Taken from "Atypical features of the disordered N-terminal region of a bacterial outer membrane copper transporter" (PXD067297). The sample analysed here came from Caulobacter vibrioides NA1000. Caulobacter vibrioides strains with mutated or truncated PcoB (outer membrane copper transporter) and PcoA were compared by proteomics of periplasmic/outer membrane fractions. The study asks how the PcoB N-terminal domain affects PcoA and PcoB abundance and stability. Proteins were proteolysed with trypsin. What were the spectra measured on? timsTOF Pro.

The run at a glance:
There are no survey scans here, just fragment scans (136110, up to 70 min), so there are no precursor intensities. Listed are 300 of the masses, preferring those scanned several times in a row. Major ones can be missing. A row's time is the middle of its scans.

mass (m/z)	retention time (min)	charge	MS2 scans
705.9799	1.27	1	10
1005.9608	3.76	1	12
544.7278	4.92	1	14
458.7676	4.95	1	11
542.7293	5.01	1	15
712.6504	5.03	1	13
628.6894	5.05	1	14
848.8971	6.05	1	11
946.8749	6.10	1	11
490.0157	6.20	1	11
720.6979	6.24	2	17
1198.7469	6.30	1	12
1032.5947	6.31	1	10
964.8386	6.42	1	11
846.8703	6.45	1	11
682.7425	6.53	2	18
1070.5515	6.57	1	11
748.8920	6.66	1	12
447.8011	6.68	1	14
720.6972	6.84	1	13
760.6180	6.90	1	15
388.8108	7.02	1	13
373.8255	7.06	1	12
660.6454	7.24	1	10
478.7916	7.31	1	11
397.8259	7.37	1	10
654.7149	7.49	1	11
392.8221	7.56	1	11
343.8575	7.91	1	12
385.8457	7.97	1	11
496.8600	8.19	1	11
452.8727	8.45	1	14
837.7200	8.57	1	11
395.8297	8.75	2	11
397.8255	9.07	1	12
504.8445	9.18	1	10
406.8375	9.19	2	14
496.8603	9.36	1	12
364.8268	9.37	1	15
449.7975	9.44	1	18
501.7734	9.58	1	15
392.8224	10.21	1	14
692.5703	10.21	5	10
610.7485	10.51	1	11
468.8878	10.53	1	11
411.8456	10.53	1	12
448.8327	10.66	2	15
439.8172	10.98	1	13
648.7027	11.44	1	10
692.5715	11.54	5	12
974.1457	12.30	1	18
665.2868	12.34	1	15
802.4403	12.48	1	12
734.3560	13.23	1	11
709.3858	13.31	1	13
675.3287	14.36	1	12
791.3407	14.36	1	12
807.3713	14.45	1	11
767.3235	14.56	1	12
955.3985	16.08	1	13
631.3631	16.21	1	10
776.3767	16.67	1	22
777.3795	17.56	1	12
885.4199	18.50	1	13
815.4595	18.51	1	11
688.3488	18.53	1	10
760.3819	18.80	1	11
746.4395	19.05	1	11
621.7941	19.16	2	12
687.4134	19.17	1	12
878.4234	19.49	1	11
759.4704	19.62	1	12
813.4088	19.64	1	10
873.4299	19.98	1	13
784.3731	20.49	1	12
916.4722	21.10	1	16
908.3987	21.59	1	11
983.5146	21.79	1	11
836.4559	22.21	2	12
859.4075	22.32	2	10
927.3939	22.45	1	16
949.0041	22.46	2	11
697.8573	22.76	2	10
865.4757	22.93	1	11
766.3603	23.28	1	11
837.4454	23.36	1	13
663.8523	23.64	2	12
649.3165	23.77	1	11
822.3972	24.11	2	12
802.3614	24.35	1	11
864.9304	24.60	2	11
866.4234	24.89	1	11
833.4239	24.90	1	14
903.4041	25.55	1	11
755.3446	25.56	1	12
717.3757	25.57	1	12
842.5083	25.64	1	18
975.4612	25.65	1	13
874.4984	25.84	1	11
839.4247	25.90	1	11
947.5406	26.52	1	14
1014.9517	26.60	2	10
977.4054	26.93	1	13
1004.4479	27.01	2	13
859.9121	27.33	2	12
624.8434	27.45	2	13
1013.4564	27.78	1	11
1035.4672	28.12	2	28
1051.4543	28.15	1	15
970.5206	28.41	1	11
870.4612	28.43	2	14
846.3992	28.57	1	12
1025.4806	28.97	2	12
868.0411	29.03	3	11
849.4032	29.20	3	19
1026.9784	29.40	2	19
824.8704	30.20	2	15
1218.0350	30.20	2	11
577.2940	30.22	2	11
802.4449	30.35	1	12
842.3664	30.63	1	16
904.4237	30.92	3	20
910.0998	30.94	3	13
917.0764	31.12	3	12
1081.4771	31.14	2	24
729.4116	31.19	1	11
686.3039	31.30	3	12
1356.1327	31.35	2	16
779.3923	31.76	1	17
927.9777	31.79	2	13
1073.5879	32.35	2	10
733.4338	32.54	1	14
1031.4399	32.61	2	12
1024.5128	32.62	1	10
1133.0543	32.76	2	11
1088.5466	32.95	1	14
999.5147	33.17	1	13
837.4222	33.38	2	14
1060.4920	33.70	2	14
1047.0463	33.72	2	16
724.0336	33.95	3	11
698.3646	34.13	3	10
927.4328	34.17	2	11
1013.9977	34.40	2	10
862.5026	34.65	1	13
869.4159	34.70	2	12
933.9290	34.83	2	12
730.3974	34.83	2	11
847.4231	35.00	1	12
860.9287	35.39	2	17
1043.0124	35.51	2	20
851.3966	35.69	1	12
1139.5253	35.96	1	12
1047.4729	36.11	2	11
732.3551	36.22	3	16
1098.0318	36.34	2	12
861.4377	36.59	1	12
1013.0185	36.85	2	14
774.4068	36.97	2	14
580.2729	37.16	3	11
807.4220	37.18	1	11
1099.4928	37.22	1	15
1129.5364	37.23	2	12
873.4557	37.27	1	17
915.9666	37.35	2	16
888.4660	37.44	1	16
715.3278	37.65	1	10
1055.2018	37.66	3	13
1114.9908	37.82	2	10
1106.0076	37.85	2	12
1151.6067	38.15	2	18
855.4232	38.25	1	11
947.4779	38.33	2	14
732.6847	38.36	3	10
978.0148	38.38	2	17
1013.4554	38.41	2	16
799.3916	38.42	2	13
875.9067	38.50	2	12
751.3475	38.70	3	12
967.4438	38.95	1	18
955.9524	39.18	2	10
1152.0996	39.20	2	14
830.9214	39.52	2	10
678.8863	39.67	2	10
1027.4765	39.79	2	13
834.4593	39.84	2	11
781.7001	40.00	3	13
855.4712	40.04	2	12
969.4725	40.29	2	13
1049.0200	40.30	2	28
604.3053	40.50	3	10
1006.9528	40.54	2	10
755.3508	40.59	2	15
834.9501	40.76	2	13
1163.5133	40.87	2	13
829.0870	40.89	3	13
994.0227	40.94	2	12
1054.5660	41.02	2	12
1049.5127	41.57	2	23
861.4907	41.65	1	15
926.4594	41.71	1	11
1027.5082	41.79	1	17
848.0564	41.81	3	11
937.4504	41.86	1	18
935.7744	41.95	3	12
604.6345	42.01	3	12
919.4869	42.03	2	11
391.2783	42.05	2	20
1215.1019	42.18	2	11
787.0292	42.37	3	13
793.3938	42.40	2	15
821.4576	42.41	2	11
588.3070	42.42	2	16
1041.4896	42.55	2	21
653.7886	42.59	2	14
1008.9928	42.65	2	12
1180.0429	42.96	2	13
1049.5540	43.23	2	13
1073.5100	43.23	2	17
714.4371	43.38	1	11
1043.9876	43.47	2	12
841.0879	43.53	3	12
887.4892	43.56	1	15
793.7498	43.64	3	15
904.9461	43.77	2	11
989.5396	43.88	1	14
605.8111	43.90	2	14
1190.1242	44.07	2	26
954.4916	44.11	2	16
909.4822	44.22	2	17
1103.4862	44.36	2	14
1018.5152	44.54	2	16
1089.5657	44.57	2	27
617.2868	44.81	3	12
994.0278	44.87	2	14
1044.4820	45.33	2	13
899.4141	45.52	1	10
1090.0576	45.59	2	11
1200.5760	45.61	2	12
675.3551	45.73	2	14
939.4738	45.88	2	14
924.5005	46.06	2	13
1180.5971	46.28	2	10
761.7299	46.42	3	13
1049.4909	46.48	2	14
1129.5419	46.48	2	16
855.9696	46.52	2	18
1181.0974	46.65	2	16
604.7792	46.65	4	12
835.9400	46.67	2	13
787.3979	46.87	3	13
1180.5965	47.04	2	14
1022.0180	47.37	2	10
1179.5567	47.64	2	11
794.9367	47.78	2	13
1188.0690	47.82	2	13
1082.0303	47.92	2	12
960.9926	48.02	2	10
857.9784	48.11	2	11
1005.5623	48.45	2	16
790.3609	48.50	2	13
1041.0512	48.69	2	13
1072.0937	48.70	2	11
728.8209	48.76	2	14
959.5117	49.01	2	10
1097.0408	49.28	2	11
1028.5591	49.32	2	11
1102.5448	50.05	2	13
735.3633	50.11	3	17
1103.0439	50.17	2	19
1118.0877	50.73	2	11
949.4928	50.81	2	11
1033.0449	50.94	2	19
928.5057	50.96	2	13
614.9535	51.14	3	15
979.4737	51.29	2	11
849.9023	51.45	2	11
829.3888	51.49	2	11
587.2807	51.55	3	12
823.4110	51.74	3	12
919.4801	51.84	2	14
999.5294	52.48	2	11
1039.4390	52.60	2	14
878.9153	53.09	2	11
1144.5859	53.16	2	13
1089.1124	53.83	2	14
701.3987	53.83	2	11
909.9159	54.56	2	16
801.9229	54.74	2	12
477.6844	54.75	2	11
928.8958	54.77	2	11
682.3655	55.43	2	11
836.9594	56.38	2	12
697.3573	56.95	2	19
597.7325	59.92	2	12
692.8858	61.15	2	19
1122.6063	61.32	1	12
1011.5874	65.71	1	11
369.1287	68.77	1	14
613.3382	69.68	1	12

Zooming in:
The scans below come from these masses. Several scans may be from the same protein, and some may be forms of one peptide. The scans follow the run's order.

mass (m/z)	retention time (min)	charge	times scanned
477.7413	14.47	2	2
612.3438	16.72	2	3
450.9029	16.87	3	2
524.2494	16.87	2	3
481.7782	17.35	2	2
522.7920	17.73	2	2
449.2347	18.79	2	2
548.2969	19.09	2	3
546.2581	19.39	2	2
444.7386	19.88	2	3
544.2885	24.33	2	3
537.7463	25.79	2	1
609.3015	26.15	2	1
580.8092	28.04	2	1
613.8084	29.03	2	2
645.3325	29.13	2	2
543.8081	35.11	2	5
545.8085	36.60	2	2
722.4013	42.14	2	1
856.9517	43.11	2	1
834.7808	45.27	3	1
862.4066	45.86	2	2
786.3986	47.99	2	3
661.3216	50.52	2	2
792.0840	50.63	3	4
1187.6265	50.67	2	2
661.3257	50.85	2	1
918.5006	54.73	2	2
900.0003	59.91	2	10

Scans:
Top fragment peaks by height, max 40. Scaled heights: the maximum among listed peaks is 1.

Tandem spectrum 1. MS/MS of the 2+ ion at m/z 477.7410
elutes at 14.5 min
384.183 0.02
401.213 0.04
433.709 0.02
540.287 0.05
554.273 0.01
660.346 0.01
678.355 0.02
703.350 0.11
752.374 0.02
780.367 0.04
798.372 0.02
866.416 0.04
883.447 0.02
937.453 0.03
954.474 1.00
Annotation: {"y3-NH3": 384.183, "y3": 401.213, "y6-NH3++": 433.709, "y4-NH3": 540.287, "b4": 554.273, "y5-NH3": 703.350, "a6": 752.374, "b6": 780.367, "y6-NH3": 866.416, "y6": 883.447, "prec": 954.474}
Candidate sequences:
- AYYRPER [98%]
From: Peptidase, M16 family (CCNA_02721, A0A0H3CCX1)

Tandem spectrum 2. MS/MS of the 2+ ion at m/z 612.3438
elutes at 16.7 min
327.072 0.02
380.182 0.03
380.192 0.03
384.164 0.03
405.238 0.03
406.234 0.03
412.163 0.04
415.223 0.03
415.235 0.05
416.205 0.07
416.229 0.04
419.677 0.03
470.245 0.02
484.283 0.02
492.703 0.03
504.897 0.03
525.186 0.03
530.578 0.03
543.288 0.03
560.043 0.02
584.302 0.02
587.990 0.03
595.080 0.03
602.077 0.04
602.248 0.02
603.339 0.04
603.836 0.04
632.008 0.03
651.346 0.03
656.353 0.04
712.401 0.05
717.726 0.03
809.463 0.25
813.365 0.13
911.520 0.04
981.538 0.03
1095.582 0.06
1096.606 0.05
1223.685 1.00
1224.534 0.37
Annotation: {"y8++": 405.238, "b4": 415.235, "prec-H2O++": 603.339, "prec-NH3++": 603.836, "y7": 712.401, "y8": 809.463, "y10": 981.538, "y11": 1095.582, "prec": 1223.685}
Candidate sequences:
- KNATPPGQAALR [90%]
From: Peptidase, M16 family (CCNA_02721, A0A0H3CCX1)

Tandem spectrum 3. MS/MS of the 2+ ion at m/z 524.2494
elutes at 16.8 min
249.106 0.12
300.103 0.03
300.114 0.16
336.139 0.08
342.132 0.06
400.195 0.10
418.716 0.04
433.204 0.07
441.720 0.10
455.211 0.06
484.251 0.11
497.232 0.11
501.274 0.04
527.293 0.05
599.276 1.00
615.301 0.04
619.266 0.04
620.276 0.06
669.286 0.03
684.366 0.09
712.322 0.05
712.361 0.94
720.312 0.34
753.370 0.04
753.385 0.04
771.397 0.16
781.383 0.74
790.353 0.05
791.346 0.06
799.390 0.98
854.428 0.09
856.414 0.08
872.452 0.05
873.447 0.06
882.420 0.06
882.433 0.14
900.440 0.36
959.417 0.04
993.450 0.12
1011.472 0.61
Annotation: {"y2": 249.106, "y3": 336.139, "b7++": 400.195, "b8-H2O++": 441.720, "int(PEDL)": 455.211, "b4": 484.251, "b5": 599.276, "a6": 684.366, "b6": 712.361, "a7": 771.397, "b7-H2O": 781.383, "y7": 790.353, "b7": 799.390, "b8-H2O": 882.433, "b8": 900.440}
Candidate sequences:
- TRPEDLSTE [99%]
From: Peptidase, M16 family (CCNA_02721, A0A0H3CCX1)

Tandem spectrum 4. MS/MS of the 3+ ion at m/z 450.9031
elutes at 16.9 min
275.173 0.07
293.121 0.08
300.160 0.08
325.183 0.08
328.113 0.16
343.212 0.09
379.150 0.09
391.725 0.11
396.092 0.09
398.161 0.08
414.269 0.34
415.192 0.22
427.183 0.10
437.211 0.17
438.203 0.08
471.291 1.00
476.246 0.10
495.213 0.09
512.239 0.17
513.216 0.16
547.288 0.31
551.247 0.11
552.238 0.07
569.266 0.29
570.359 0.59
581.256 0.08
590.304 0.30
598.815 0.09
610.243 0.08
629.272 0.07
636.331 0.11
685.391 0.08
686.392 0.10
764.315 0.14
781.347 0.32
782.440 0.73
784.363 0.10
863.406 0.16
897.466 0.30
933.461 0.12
Annotation: {"int(DPD)": 328.113, "y8++": 391.725, "y4": 414.269, "int(NGKD)": 415.192, "int(DPDV)": 427.183, "b5-NH3": 437.211, "y5": 471.291, "b6-NH3": 552.238, "b6": 569.266, "y6": 570.359, "y12-NH3++": 590.304, "y12++": 598.815, "y7": 685.391, "b8-NH3": 764.315, "b8": 781.347, "y8": 782.440, "y9": 897.466}
Candidate sequences:
- GPNGKDPDVGPVAK [99%]
From: Peptidase, M16 family (CCNA_02721, A0A0H3CCX1)

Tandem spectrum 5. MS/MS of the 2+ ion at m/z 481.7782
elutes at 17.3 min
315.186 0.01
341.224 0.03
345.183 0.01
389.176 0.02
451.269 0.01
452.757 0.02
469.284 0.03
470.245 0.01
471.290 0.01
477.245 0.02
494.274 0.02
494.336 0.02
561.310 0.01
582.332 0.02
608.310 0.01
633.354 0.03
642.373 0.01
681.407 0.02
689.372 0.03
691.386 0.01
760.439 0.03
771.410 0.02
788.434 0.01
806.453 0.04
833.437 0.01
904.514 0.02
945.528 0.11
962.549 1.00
Annotation: {"b3": 341.224, "b4-H2O": 451.269, "b4": 469.284, "y4-NH3": 477.245, "y4": 494.274, "b6": 689.372, "a7": 760.439, "b7-NH3": 771.410, "b7": 788.434, "y7": 806.453, "prec": 962.549}
Candidate sequences:
- RAIQYGVR [90%]
From: Peptidase, M16 family (CCNA_02721, A0A0H3CCX1)

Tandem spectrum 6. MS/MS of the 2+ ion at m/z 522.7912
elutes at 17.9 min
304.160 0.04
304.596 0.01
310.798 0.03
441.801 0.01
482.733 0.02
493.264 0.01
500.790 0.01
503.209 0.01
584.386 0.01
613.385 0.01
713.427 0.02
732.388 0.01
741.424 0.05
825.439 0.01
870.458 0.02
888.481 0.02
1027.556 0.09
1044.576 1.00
Annotation: {"y2": 304.160, "y4-NH3": 503.209, "a7": 713.427, "y6": 732.388, "b7": 741.424, "b8": 870.458, "y8": 888.481, "prec": 1044.576}
Candidate sequences:
- RGVVLSEER [90%]
From: Peptidase, M16 family (CCNA_02721, A0A0H3CCX1)

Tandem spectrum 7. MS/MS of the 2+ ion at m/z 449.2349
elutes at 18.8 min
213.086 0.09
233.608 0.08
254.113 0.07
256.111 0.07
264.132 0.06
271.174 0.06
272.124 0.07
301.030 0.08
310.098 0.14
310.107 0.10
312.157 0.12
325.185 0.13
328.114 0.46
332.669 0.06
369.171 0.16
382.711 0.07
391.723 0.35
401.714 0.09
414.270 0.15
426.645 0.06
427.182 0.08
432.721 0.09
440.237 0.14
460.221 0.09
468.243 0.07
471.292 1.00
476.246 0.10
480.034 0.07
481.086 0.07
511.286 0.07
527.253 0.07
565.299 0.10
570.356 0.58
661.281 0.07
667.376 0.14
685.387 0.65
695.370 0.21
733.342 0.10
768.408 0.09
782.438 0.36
Against scan 4, the neutral mass is about 453.23 Da lighter. Recurring here: scan 4's y4, y5, y6, y7, y8 and y8++. Shifted by that mass: scan 4's b8 to 328.114 (b3 here).
Annotation: {"b2": 213.086, "int(DVG)": 272.124, "int(PDV)": 312.157, "int(GPVA)": 325.185, "b3": 328.114, "y8++": 391.723, "y4": 414.270, "b4": 427.182, "y5": 471.292, "int(PDVGPV)": 565.299, "y6": 570.356, "y7-H2O": 667.376, "y7": 685.387, "b8-H2O": 733.342, "y8": 782.438}
Candidate sequences:
- DPDVGPVAK [99%]
From: Peptidase, M16 family (CCNA_02721, A0A0H3CCX1)

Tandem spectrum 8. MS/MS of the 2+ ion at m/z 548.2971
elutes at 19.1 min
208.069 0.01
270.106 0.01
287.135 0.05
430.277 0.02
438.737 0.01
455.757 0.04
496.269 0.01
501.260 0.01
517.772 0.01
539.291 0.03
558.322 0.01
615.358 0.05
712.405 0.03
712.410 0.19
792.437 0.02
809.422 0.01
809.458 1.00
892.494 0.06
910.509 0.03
Compared with scan 2, this peptide measures about 128.09 Da lighter. The peaks in common include that scan's y7 and y8. Shifted by that mass: that scan's b4 to 287.135 (b3 here).
Annotation: {"b3-NH3": 270.106, "b3": 287.135, "y4": 430.277, "y9++": 455.757, "prec-H2O++": 539.291, "y6": 615.358, "y7": 712.410, "y8-NH3": 792.437, "y8": 809.458, "y9-H2O": 892.494, "y9": 910.509}
Candidate sequences:
- NATPPGQAALR [99%]
From: Peptidase, M16 family (CCNA_02721, A0A0H3CCX1)

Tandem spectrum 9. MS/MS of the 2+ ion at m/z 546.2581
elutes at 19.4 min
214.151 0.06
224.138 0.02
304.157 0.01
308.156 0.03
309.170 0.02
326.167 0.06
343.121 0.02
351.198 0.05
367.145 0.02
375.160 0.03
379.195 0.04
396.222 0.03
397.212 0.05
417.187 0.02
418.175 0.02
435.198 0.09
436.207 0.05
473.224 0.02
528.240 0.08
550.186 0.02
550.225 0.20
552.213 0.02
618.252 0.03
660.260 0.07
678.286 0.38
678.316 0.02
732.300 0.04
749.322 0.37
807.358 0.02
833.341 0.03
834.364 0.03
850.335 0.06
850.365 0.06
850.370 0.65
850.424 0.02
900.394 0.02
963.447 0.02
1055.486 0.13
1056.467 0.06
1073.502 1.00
Annotation: {"a2": 214.151, "b2-H2O": 224.138, "y2": 304.157, "b3-NH3": 326.167, "y6++": 375.160, "b4-H2O": 396.222, "b4-NH3": 397.212, "y3-H2O": 417.187, "y3-NH3": 418.175, "y3": 435.198, "y8-H2O++": 473.224, "y4": 550.225, "y5-H2O": 660.260, "y5": 678.286, "y6-NH3": 732.300, "y6": 749.322, "y7-NH3": 833.341, "y7": 850.370, "b8-NH3": 900.394, "y8": 963.447}
Candidate sequences:
- QITAQDMER [99%]
From: Peptidase, M16 family (CCNA_02721, A0A0H3CCX1)

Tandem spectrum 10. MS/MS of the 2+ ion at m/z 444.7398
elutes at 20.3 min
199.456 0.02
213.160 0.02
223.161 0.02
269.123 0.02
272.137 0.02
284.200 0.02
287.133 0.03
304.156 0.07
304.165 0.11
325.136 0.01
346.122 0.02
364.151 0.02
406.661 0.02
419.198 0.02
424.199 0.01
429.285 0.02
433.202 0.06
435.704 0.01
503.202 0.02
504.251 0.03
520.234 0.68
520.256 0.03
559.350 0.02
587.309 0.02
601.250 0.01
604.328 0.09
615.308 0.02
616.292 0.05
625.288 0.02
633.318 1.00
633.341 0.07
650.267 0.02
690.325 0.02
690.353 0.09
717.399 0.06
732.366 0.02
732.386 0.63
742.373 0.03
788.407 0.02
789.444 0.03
Annotation: {"int(VL)": 213.160, "y2-NH3": 287.133, "int(SEE)": 346.122, "y3": 433.202, "y4": 520.234, "y5-H2O": 615.308, "y5-NH3": 616.292, "y5": 633.318, "y6": 732.386}
Candidate sequences:
- GVVLSEER [99%]
From: Peptidase, M16 family (CCNA_02721, A0A0H3CCX1)

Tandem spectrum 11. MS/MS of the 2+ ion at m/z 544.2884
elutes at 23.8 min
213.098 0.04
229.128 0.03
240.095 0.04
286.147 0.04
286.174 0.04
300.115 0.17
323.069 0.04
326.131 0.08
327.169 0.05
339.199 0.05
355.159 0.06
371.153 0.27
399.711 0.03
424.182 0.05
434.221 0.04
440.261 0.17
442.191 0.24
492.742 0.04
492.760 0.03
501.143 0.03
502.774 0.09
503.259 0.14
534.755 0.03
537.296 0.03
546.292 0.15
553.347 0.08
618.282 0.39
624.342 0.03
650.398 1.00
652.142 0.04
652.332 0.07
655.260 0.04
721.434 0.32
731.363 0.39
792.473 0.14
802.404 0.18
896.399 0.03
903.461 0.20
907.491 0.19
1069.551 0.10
Annotation: {"y2-NH3": 286.147, "b3": 286.174, "b4-H2O": 339.199, "y4": 503.259, "y5": 618.282, "y6": 731.363, "y7": 802.404, "y8": 903.461}
Candidate sequences:
- ALTALDAEQR [99%]
From: Peptidase, M16 family (CCNA_02721, A0A0H3CCX1)

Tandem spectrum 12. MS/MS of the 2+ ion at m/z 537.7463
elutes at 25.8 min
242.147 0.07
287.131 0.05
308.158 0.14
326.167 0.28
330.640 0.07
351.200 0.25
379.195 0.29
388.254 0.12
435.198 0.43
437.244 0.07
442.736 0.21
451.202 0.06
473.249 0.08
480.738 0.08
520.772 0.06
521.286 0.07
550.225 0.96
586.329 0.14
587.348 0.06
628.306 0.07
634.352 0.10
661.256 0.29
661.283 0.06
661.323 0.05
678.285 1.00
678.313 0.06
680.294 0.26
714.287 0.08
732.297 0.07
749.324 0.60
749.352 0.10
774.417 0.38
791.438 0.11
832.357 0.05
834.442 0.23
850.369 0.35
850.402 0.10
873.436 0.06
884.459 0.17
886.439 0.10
Compared with scan 9, the neutral mass is about 17.02 Da lighter. Shared peaks include scan 9's y3, y4, y5, y6 and y7.
Annotation: {"y2-NH3": 287.131, "b3-H2O": 308.158, "b3": 326.167, "y5-H2O++": 330.640, "b4-H2O": 379.195, "y3": 435.198, "y4": 550.225, "y5-NH3": 661.256, "y5": 678.285, "y6-NH3": 732.297, "y6": 749.324, "y7-H2O": 832.357, "y7": 850.369}
Candidate sequences:
- [Gln->pyro-Glu]-QITAQDMER [99%]
From: Peptidase, M16 family (CCNA_02721, A0A0H3CCX1)

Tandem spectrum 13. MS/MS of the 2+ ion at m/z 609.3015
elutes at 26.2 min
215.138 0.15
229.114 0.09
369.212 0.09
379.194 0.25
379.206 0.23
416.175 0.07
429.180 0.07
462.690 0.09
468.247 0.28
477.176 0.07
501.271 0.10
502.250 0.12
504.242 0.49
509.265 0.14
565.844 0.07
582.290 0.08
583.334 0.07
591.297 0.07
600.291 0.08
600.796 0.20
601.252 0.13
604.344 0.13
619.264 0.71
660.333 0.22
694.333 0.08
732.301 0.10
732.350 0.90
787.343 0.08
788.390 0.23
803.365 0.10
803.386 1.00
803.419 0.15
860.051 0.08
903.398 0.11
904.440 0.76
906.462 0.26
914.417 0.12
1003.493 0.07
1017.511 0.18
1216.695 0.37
Annotation: {"int(LT)": 215.138, "y3-NH3": 416.175, "b5-H2O": 468.247, "y4": 504.242, "y9++": 509.265, "prec-H2O++": 600.291, "prec-NH3++": 600.796, "y5-H2O": 601.252, "y5": 619.264, "y6": 732.350, "y7": 803.386, "y8": 904.440, "y9": 1017.511}
Candidate sequences:
- EALTALDAEQ[Deamidated]R [95%]
From: Peptidase, M16 family (CCNA_02721, A0A0H3CCX1)

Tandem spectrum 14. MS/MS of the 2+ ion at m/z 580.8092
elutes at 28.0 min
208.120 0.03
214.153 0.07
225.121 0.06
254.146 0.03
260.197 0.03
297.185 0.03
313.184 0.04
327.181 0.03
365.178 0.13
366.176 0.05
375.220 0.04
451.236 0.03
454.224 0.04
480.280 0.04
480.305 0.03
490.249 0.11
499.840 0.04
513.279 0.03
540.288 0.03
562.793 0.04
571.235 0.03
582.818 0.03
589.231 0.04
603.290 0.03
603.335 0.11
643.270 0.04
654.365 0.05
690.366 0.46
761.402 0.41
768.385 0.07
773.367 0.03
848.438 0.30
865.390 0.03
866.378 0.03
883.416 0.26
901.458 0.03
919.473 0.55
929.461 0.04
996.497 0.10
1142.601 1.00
Annotation: {"a2": 214.153, "b2-NH3": 225.121, "y2": 260.197, "b3": 313.184, "y3": 375.220, "y9-H2O++": 451.236, "b5-NH3": 454.224, "y4": 490.249, "y5": 603.335, "y6": 690.366, "y7": 761.402, "b8-H2O": 768.385, "y8": 848.438, "b9-H2O": 883.416, "y9-H2O": 901.458, "y9": 919.473, "b10-H2O": 996.497}
Candidate sequences:
- QIASASLDDLK [99%]
From: Peptidase, M16 family (CCNA_02721, A0A0H3CCX1)

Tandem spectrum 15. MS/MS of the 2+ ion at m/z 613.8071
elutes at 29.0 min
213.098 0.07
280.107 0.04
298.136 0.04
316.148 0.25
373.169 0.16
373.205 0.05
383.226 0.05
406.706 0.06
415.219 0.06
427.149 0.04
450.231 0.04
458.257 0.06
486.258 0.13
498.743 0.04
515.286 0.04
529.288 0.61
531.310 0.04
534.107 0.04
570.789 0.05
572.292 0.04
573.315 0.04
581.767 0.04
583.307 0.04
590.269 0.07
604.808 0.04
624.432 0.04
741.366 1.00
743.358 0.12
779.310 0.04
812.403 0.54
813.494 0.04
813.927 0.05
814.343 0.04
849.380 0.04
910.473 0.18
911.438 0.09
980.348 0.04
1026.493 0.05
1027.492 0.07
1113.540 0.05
Annotation: {"b3-H2O": 298.136, "b3": 316.148, "int(SDVA)": 373.169, "y7++": 406.706, "b4": 415.219, "a5": 458.257, "b5": 486.258, "y4": 529.288, "b6": 583.307, "prec-H2O++": 604.808, "y6": 741.366, "y7": 812.403, "y9": 1026.493, "y10": 1113.540}
Candidate sequences:
- LSDVAPDPAWR [99%]
From: Peptidase, M16 family (CCNA_02721, A0A0H3CCX1)

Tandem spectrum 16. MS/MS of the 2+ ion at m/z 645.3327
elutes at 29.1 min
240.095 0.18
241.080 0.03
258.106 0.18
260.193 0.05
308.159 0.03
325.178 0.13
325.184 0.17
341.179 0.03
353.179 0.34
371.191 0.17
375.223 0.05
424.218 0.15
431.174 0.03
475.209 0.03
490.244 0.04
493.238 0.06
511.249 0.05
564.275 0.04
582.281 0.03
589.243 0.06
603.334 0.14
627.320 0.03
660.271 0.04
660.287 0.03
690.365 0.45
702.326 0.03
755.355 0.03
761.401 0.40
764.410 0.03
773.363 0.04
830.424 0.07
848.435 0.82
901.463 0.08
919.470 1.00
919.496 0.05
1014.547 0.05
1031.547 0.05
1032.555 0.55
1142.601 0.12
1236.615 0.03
Relative to scan 14, this peptide measures about 129.05 Da heavier. The peaks in common include scan 14's y2, y3, y4, y5, y6, y7, y8 and y9.
Annotation: {"b2-H2O": 240.095, "b2-NH3": 241.080, "b2": 258.106, "y2": 260.193, "b3-H2O": 353.179, "b3": 371.191, "y3": 375.223, "b4-H2O": 424.218, "int(SLDD)": 431.174, "y4": 490.244, "b5-H2O": 511.249, "b6-H2O": 582.281, "y5": 603.334, "y6": 690.365, "y7": 761.401, "y8-H2O": 830.424, "y8": 848.435, "y9-H2O": 901.463, "y9": 919.470, "y10-H2O": 1014.547, "y10": 1032.555, "y11-H2O": 1142.601}
Candidate sequences:
- EQIASASLDDLK [99%]
From: Peptidase, M16 family (CCNA_02721, A0A0H3CCX1)

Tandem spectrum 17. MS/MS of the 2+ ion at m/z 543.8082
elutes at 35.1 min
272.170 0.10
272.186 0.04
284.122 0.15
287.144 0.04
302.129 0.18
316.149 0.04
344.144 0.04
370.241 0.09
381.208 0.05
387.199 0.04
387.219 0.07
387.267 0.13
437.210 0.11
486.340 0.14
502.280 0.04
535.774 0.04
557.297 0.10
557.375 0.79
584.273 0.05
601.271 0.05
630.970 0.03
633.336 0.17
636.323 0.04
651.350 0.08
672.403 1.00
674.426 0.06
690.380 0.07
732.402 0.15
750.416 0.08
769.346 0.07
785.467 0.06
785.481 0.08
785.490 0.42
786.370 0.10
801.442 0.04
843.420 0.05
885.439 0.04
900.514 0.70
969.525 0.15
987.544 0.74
Annotation: {"b3-H2O": 284.122, "b3": 302.129, "int(SDL)": 316.149, "int(DLD)": 344.144, "y3-NH3": 370.241, "y3": 387.267, "y4": 486.340, "y5": 557.375, "y6": 672.403, "y7": 785.490, "y8": 900.514, "y9-H2O": 969.525, "y9": 987.544}
Candidate sequences:
- VSDLDAVLVR [99%]
From: Peptidase, M16 family (CCNA_02721, A0A0H3CCX1)

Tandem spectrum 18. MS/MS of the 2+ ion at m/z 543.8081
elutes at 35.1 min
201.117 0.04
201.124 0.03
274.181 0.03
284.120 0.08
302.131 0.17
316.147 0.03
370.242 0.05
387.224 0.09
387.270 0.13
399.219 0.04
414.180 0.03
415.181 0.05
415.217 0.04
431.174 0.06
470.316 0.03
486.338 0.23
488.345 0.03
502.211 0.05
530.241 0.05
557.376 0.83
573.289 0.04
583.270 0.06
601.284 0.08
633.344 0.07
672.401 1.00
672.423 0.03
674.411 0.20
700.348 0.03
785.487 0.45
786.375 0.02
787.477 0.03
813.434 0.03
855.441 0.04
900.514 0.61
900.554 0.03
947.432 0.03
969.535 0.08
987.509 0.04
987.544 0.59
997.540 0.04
Same precursor as scan 17 and at about the same time. Recurring here: scan 17's b3, y3, y4, y5, y6, y7, y8 and y9.
Annotation: {"b3-H2O": 284.120, "b3": 302.131, "int(SDL)": 316.147, "y3-NH3": 370.242, "a4": 387.224, "y3": 387.270, "int(DLDA)": 415.181, "b4": 415.217, "int(SDLD)": 431.174, "y4": 486.338, "b5": 530.241, "y5": 557.376, "a6": 573.289, "b6-H2O": 583.270, "b6": 601.284, "y6": 672.401, "b7": 700.348, "y7": 785.487, "b8": 813.434, "y8": 900.514, "y9-H2O": 969.535, "y9": 987.544}
Candidate sequences:
- VSDLDAVLVR [99%]
From: Peptidase, M16 family (CCNA_02721, A0A0H3CCX1)

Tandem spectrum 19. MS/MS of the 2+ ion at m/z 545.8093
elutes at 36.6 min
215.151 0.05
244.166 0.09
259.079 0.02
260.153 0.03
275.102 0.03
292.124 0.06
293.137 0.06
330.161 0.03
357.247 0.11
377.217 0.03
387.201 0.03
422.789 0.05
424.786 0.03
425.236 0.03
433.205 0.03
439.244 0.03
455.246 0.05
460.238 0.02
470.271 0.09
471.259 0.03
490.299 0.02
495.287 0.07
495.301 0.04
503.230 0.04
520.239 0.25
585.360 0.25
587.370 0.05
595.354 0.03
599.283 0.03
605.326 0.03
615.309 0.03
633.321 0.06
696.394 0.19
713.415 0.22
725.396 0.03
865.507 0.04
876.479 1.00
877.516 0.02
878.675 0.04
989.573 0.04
Annotation: {"y2": 244.166, "y3": 357.247, "y4-NH3": 455.246, "y8++": 495.287, "int(YQLD)": 520.239, "y5": 585.360, "y6-NH3": 696.394, "y6": 713.415, "y7": 876.479, "y8": 989.573}
Candidate sequences:
- TIYQLDLPK [99%]
From: Peptidase, M16 family (CCNA_02721, A0A0H3CCX1)

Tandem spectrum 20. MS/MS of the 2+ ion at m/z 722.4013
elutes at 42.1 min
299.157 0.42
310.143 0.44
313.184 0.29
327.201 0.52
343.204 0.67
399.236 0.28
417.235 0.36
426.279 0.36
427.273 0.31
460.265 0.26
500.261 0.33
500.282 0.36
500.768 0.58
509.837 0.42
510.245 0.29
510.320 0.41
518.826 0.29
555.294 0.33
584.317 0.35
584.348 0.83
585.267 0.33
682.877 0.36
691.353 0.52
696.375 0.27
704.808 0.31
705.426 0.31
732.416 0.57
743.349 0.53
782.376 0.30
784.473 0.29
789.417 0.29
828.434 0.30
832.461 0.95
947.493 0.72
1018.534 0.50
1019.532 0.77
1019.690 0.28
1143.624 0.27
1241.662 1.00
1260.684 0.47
Annotation: {"int(AAVA)": 313.184, "b4": 327.201, "y3": 343.204, "b5": 426.279, "y10-H2O++": 500.768, "y6": 584.348, "y8": 832.461, "y9": 947.493, "y10": 1018.534, "y13-H2O": 1241.662}
Candidate sequences:
- AIAAVADTFGALPAR [90%]
From: Peptidase, M16 family (CCNA_02721, A0A0H3CCX1)

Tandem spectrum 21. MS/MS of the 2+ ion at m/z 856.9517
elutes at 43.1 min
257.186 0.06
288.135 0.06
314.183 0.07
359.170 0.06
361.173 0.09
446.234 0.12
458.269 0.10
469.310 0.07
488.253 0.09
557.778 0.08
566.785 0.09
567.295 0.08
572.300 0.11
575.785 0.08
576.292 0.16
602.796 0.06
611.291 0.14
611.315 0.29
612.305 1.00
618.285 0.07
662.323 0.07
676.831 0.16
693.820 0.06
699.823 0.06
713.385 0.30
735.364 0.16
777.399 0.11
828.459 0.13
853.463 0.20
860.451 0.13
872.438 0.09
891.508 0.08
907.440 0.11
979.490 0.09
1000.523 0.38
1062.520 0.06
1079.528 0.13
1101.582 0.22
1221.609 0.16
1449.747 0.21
Annotation: {"y6": 612.305, "b8": 713.385, "y9": 853.463, "b9": 860.451, "y10": 1000.523, "b12": 1101.582}
Candidate sequences:
- AIAAVADTFGALPARPGD [60%]
From: Peptidase, M16 family (CCNA_02721, A0A0H3CCX1), if the peptide is right

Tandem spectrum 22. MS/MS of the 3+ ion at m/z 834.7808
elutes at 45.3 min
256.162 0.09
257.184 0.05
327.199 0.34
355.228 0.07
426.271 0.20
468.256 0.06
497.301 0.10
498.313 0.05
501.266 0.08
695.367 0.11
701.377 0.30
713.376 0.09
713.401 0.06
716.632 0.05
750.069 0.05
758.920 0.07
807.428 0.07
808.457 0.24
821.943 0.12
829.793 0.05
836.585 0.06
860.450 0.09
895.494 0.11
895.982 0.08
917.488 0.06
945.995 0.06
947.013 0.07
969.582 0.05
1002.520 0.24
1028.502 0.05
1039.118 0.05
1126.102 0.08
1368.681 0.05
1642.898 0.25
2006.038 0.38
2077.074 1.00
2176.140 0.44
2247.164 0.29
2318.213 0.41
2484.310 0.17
Against scan 20, the neutral mass is about 1058.53 Da heavier. The peaks in common include scan 20's b4 and b5. Shifted by that mass: scan 20's y6 to 1642.898 (y17 here), y9 to 2006.038 (y20 here), y10 to 2077.074 (y21 here).
Annotation: {"b3": 256.162, "b4": 327.199, "b5": 426.271, "b6": 497.301, "y5": 501.266, "b8-H2O": 695.367, "y14++": 701.377, "b8": 713.376, "b15++": 713.401, "y8": 808.457, "y17++": 821.943, "b9": 860.450, "y18++": 895.494, "b10": 917.488, "y19++": 945.995, "y17": 1642.898, "y20": 2006.038, "y21": 2077.074, "y22": 2176.140, "y23": 2247.164, "y24": 2318.213}
Candidate sequences:
- AIAAVADTFGALPARPGDPPLPGAEK [99%]
From: Peptidase, M16 family (CCNA_02721, A0A0H3CCX1)

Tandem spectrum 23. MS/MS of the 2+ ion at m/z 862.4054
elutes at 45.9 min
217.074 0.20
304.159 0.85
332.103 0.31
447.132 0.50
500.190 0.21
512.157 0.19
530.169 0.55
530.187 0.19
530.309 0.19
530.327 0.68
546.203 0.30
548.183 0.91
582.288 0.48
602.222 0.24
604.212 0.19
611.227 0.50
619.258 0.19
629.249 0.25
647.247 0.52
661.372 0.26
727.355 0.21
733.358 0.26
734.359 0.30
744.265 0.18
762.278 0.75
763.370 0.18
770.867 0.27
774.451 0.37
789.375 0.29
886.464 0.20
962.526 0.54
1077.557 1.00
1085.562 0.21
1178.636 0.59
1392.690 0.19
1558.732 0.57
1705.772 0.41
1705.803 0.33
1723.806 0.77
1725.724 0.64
Annotation: {"y2": 304.159, "b3": 332.103, "b4": 447.132, "b5-H2O": 530.169, "y4": 530.327, "b5": 548.183, "a6": 619.258, "b6": 647.247, "y5": 661.372, "b7-H2O": 744.265, "b7": 762.278, "y6": 774.451, "y8": 962.526, "y9": 1077.557, "y12": 1392.690, "b14-H2O": 1558.732, "prec": 1723.806}
Candidate sequences:
- TDDDTVDTSLMLLRE [99%]
From: Peptidase, M16 family (CCNA_02721, A0A0H3CCX1)

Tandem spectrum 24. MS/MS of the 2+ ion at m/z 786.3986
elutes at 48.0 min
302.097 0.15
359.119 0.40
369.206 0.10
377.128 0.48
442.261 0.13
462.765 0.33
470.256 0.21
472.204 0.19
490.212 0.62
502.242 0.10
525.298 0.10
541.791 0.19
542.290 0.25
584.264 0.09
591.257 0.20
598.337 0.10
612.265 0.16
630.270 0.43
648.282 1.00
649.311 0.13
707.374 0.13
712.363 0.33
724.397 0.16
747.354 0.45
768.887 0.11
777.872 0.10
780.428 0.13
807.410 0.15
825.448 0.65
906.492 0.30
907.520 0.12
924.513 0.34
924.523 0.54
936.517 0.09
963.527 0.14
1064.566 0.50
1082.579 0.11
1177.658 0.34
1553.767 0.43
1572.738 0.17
Annotation: {"y3-H2O": 302.097, "y4-H2O": 359.119, "y4": 377.128, "b5": 470.256, "y5-H2O": 472.204, "y5": 490.212, "y6": 591.257, "y7-H2O": 630.270, "y7": 648.282, "b7": 712.363, "y8": 747.354, "prec-NH3++": 777.872, "b8": 825.448, "b9-H2O": 906.492, "b9": 924.513, "b10-H2O": 963.527, "b11-H2O": 1064.566, "b11": 1082.579, "b12-H2O": 1177.658}
Candidate sequences:
- TPSLANQLVGTLGDGE [90%]
From: Peptidase, M16 family (CCNA_02721, A0A0H3CCX1)

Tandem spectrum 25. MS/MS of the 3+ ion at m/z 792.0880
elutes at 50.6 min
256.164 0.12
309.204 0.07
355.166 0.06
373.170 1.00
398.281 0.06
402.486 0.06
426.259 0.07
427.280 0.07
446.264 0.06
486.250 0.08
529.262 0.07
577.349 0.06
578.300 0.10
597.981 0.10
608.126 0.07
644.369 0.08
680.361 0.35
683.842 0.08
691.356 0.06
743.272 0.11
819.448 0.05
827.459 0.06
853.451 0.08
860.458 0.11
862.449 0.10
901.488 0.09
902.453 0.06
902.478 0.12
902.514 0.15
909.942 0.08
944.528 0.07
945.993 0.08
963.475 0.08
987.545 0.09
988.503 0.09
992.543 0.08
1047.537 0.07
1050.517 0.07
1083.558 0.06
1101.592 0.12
Annotation: {"b3": 256.164, "y4-H2O": 355.166, "y4": 373.170, "y5": 486.250, "y7": 680.361, "b9": 860.458, "b11": 988.503, "b21-H2O++": 992.543, "b12": 1101.592}
Candidate sequences:
- AIAAVADTFGALPARPGDPPLPGAE [90%]
From: Peptidase, M16 family (CCNA_02721, A0A0H3CCX1)

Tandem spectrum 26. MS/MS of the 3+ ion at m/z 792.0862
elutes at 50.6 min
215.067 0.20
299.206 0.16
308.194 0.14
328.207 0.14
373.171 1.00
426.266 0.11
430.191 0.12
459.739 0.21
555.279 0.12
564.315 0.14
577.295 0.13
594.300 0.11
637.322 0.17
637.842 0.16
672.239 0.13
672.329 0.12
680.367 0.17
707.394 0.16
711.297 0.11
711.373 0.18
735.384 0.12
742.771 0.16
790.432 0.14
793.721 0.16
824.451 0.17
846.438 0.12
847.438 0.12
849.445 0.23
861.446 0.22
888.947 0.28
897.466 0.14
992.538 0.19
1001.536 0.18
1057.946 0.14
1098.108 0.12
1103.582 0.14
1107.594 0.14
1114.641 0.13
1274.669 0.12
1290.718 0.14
Relative to scan 22, the neutral mass is about 128.08 Da lighter. Recurring here: that scan's b5. Shifted by that mass, divided by the ion's charge: scan 22's y8 to 680.367 (y7 here), y14++ to 637.322 (y13++ here).
Annotation: {"int(PPL)": 308.194, "y4": 373.171, "b5": 426.266, "int(PGDPPL)": 577.295, "int(PARPGD)": 594.300, "y13++": 637.322, "y7": 680.367, "b17++": 790.432, "b21-H2O++": 992.538, "b21++": 1001.536}
Candidate sequences:
- AIAAVADTFGALPARPGDPPLPGAE [60%]
From: Peptidase, M16 family (CCNA_02721, A0A0H3CCX1), if the peptide is right

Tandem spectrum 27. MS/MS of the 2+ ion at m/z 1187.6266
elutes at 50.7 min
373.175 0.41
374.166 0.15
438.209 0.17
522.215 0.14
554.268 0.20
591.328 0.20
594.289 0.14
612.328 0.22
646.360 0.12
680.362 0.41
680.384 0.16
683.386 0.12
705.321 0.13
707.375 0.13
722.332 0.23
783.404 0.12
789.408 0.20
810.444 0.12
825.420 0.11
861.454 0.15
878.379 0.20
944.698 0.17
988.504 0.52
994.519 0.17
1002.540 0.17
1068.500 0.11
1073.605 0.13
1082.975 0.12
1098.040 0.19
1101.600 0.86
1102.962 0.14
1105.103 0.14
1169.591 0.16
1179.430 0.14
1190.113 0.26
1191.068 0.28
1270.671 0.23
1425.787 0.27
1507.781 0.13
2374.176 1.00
Same neutral mass as scan 25, at another charge and at about the same time. The peaks in common include that scan's b11, b12, y4 and y7.
Annotation: {"y4": 373.175, "b7": 612.328, "y7": 680.362, "b11": 988.504, "a12": 1073.605, "b12": 1101.600, "b24-H2O++": 1105.103, "b15": 1425.787}
Candidate sequences:
- AIAAVADTFGALPARPGDPPLPGAE [85%]
From: Peptidase, M16 family (CCNA_02721, A0A0H3CCX1)

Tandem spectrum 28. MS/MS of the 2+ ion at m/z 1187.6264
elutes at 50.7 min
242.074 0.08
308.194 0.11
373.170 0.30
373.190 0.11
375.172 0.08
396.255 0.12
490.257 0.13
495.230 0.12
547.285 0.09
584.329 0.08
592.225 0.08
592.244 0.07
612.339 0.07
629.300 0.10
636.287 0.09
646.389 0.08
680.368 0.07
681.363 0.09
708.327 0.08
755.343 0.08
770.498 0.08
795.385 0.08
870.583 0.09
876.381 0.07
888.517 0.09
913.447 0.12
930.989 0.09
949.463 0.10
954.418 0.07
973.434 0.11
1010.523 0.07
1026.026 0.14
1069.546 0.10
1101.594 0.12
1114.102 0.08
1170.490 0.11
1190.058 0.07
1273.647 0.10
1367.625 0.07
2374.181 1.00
The same precursor as scan 27 and at about the same time. Shared peaks include scan 27's b7, b12, y4 and y7.
Annotation: {"y4": 373.170, "b7": 612.339, "y7": 680.368, "y8": 795.385, "y10": 949.463, "b12": 1101.594, "b24++": 1114.102, "y13": 1273.647}
Candidate sequences:
- AIAAVADTFGALPARPGDPPLPGAE [90%]
From: Peptidase, M16 family (CCNA_02721, A0A0H3CCX1)

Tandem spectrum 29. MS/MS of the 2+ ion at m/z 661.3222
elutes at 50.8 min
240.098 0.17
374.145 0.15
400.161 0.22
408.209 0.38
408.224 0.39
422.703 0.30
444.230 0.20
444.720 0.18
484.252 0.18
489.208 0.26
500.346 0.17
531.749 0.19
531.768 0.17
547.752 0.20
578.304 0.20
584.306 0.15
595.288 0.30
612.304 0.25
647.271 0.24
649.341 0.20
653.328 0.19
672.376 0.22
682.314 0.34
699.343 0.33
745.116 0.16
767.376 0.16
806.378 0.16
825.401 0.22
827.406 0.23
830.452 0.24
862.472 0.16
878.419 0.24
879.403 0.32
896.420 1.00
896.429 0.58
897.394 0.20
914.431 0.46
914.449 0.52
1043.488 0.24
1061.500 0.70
Annotation: {"y3": 408.209, "b4-H2O": 408.224, "int(SPLW)": 484.252, "b5-NH3": 595.288, "b5": 612.304, "b6-NH3": 682.314, "b6": 699.343, "y8": 896.420, "b9-H2O": 896.429, "b9-NH3": 897.394, "b9": 914.431, "b10-H2O": 1043.488, "b10": 1061.500}
Candidate sequences:
- QSPLWSGSAFIE [85%]
From: Peptidase, M16 family (CCNA_02721, A0A0H3CCX1)

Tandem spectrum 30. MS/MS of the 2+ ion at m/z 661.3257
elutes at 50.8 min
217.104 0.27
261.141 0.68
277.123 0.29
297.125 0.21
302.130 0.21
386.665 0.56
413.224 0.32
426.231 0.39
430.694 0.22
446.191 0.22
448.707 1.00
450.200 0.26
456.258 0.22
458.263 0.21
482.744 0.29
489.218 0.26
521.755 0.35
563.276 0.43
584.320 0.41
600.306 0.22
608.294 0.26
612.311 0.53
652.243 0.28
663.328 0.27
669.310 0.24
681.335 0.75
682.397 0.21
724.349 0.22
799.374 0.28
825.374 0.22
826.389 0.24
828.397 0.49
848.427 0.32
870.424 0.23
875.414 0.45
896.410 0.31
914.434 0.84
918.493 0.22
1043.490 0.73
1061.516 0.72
Same precursor as scan 29 and at about the same time. Shared peaks include that scan's b5, b9, b10 and y8.
Annotation: {"y2": 261.141, "b4": 426.231, "a5": 584.320, "b5": 612.311, "b6-H2O": 681.335, "b8-H2O": 825.374, "y8": 896.410, "b9": 914.434, "b10-H2O": 1043.490, "b10": 1061.516}
Candidate sequences:
- QSPLWSGSAFIE [70%]
From: Peptidase, M16 family (CCNA_02721, A0A0H3CCX1), if the peptide is right

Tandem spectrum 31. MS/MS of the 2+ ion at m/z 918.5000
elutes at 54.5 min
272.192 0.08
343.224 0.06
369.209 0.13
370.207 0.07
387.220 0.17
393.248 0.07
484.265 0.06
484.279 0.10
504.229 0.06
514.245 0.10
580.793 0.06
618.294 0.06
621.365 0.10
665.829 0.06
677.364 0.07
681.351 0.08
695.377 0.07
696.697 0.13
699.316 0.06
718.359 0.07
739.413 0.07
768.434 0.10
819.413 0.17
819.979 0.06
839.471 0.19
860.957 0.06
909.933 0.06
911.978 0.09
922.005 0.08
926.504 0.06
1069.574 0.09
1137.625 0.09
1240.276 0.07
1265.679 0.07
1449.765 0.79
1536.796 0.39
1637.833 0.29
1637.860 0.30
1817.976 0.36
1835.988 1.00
Annotation: {"a3": 272.192, "b4-H2O": 369.209, "int(NLAA)": 370.207, "b4": 387.220, "y3": 393.248, "b5": 484.279, "y5": 621.365, "b7-H2O": 681.351, "y6": 768.434, "y7": 839.471, "b9": 926.504, "y10": 1137.625, "y11": 1265.679, "y13": 1449.765, "y14": 1536.796, "y15": 1637.860, "prec": 1835.988}
Candidate sequences:
- VVTSPSQNLAAFDLFVK [99%]
From: Peptidase, M16 family (CCNA_02721, A0A0H3CCX1)

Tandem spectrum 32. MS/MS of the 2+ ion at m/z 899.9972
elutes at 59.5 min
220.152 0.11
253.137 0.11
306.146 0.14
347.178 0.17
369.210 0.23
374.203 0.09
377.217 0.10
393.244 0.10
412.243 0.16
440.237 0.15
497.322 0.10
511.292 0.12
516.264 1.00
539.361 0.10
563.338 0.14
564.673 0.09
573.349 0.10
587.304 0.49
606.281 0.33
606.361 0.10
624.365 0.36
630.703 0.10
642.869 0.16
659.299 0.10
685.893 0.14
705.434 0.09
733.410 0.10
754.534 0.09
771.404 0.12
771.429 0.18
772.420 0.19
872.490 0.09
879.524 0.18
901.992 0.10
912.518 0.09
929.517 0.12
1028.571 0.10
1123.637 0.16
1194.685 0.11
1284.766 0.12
Annotation: {"b3": 306.146, "y5": 516.264, "y6": 587.304, "b7": 606.281, "y8": 771.429, "b10": 929.517, "b11": 1028.571, "b12-H2O": 1123.637, "b13-H2O": 1194.685}
Candidate sequences:
- SAFVGSGPLLVLAAPTAVE [90%]
From: Peptidase, M16 family (CCNA_02721, A0A0H3CCX1)

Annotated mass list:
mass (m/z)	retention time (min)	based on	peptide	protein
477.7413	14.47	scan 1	AYYRPER	Peptidase, M16 family (A0A0H3CCX1)
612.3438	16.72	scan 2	KNATPPGQAALR	Peptidase, M16 family (A0A0H3CCX1)
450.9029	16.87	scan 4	GPNGKDPDVGPVAK	Peptidase, M16 family (A0A0H3CCX1)
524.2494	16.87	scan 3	TRPEDLSTE	Peptidase, M16 family (A0A0H3CCX1)
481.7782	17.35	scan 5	RAIQYGVR	Peptidase, M16 family (A0A0H3CCX1)
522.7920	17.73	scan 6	RGVVLSEER	Peptidase, M16 family (A0A0H3CCX1)
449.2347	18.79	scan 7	DPDVGPVAK	Peptidase, M16 family (A0A0H3CCX1)
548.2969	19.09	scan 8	NATPPGQAALR	Peptidase, M16 family (A0A0H3CCX1)
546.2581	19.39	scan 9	QITAQDMER	Peptidase, M16 family (A0A0H3CCX1)
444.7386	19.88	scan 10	GVVLSEER	Peptidase, M16 family (A0A0H3CCX1)
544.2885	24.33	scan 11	ALTALDAEQR	Peptidase, M16 family (A0A0H3CCX1)
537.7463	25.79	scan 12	[Gln->pyro-Glu]-QITAQDMER	Peptidase, M16 family (A0A0H3CCX1)
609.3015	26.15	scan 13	EALTALDAEQ[Deamidated]R	Peptidase, M16 family (A0A0H3CCX1)
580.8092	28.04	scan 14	QIASASLDDLK	Peptidase, M16 family (A0A0H3CCX1)
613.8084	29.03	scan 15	LSDVAPDPAWR	Peptidase, M16 family (A0A0H3CCX1)
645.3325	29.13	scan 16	EQIASASLDDLK	Peptidase, M16 family (A0A0H3CCX1)
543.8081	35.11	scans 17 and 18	VSDLDAVLVR	Peptidase, M16 family (A0A0H3CCX1)
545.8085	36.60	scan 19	TIYQLDLPK	Peptidase, M16 family (A0A0H3CCX1)
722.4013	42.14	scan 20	AIAAVADTFGALPAR	Peptidase, M16 family (A0A0H3CCX1)
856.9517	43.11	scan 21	AIAAVADTFGALPARPGD (uncertain)	Peptidase, M16 family (A0A0H3CCX1), if the peptide is right
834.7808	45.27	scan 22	AIAAVADTFGALPARPGDPPLPGAEK	Peptidase, M16 family (A0A0H3CCX1)
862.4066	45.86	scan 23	TDDDTVDTSLMLLRE	Peptidase, M16 family (A0A0H3CCX1)
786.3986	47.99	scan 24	TPSLANQLVGTLGDGE	Peptidase, M16 family (A0A0H3CCX1)
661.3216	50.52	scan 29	QSPLWSGSAFIE	Peptidase, M16 family (A0A0H3CCX1)
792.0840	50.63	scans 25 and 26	AIAAVADTFGALPARPGDPPLPGAE	Peptidase, M16 family (A0A0H3CCX1)
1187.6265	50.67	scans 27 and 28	AIAAVADTFGALPARPGDPPLPGAE	Peptidase, M16 family (A0A0H3CCX1)
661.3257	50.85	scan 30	QSPLWSGSAFIE (uncertain)	Peptidase, M16 family (A0A0H3CCX1), if the peptide is right
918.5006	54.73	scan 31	VVTSPSQNLAAFDLFVK	Peptidase, M16 family (A0A0H3CCX1)
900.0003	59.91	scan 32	SAFVGSGPLLVLAAPTAVE	Peptidase, M16 family (A0A0H3CCX1)

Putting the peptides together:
- Scans 1, 2, 3, 4, 5, 6, 7, 8, 9, 10, 11, 12, 13, 14, 15, 16, 17, 18, 19, 20, 22, 23, 24, 25, 27, 28, 29, 31 and 32: 25 peptides of Peptidase, M16 family (CCNA_02721, A0A0H3CCX1). These scans cover residues 66-76, 90-101, 162-185, 201-209, 258-264, 293-306, 399-417, 444-476, 489-507, 553-562, 599-610, 615-623, 647-655, 716-727 and 752-777 of its 976 residues. Scans 21, 26 and 30 may belong here too.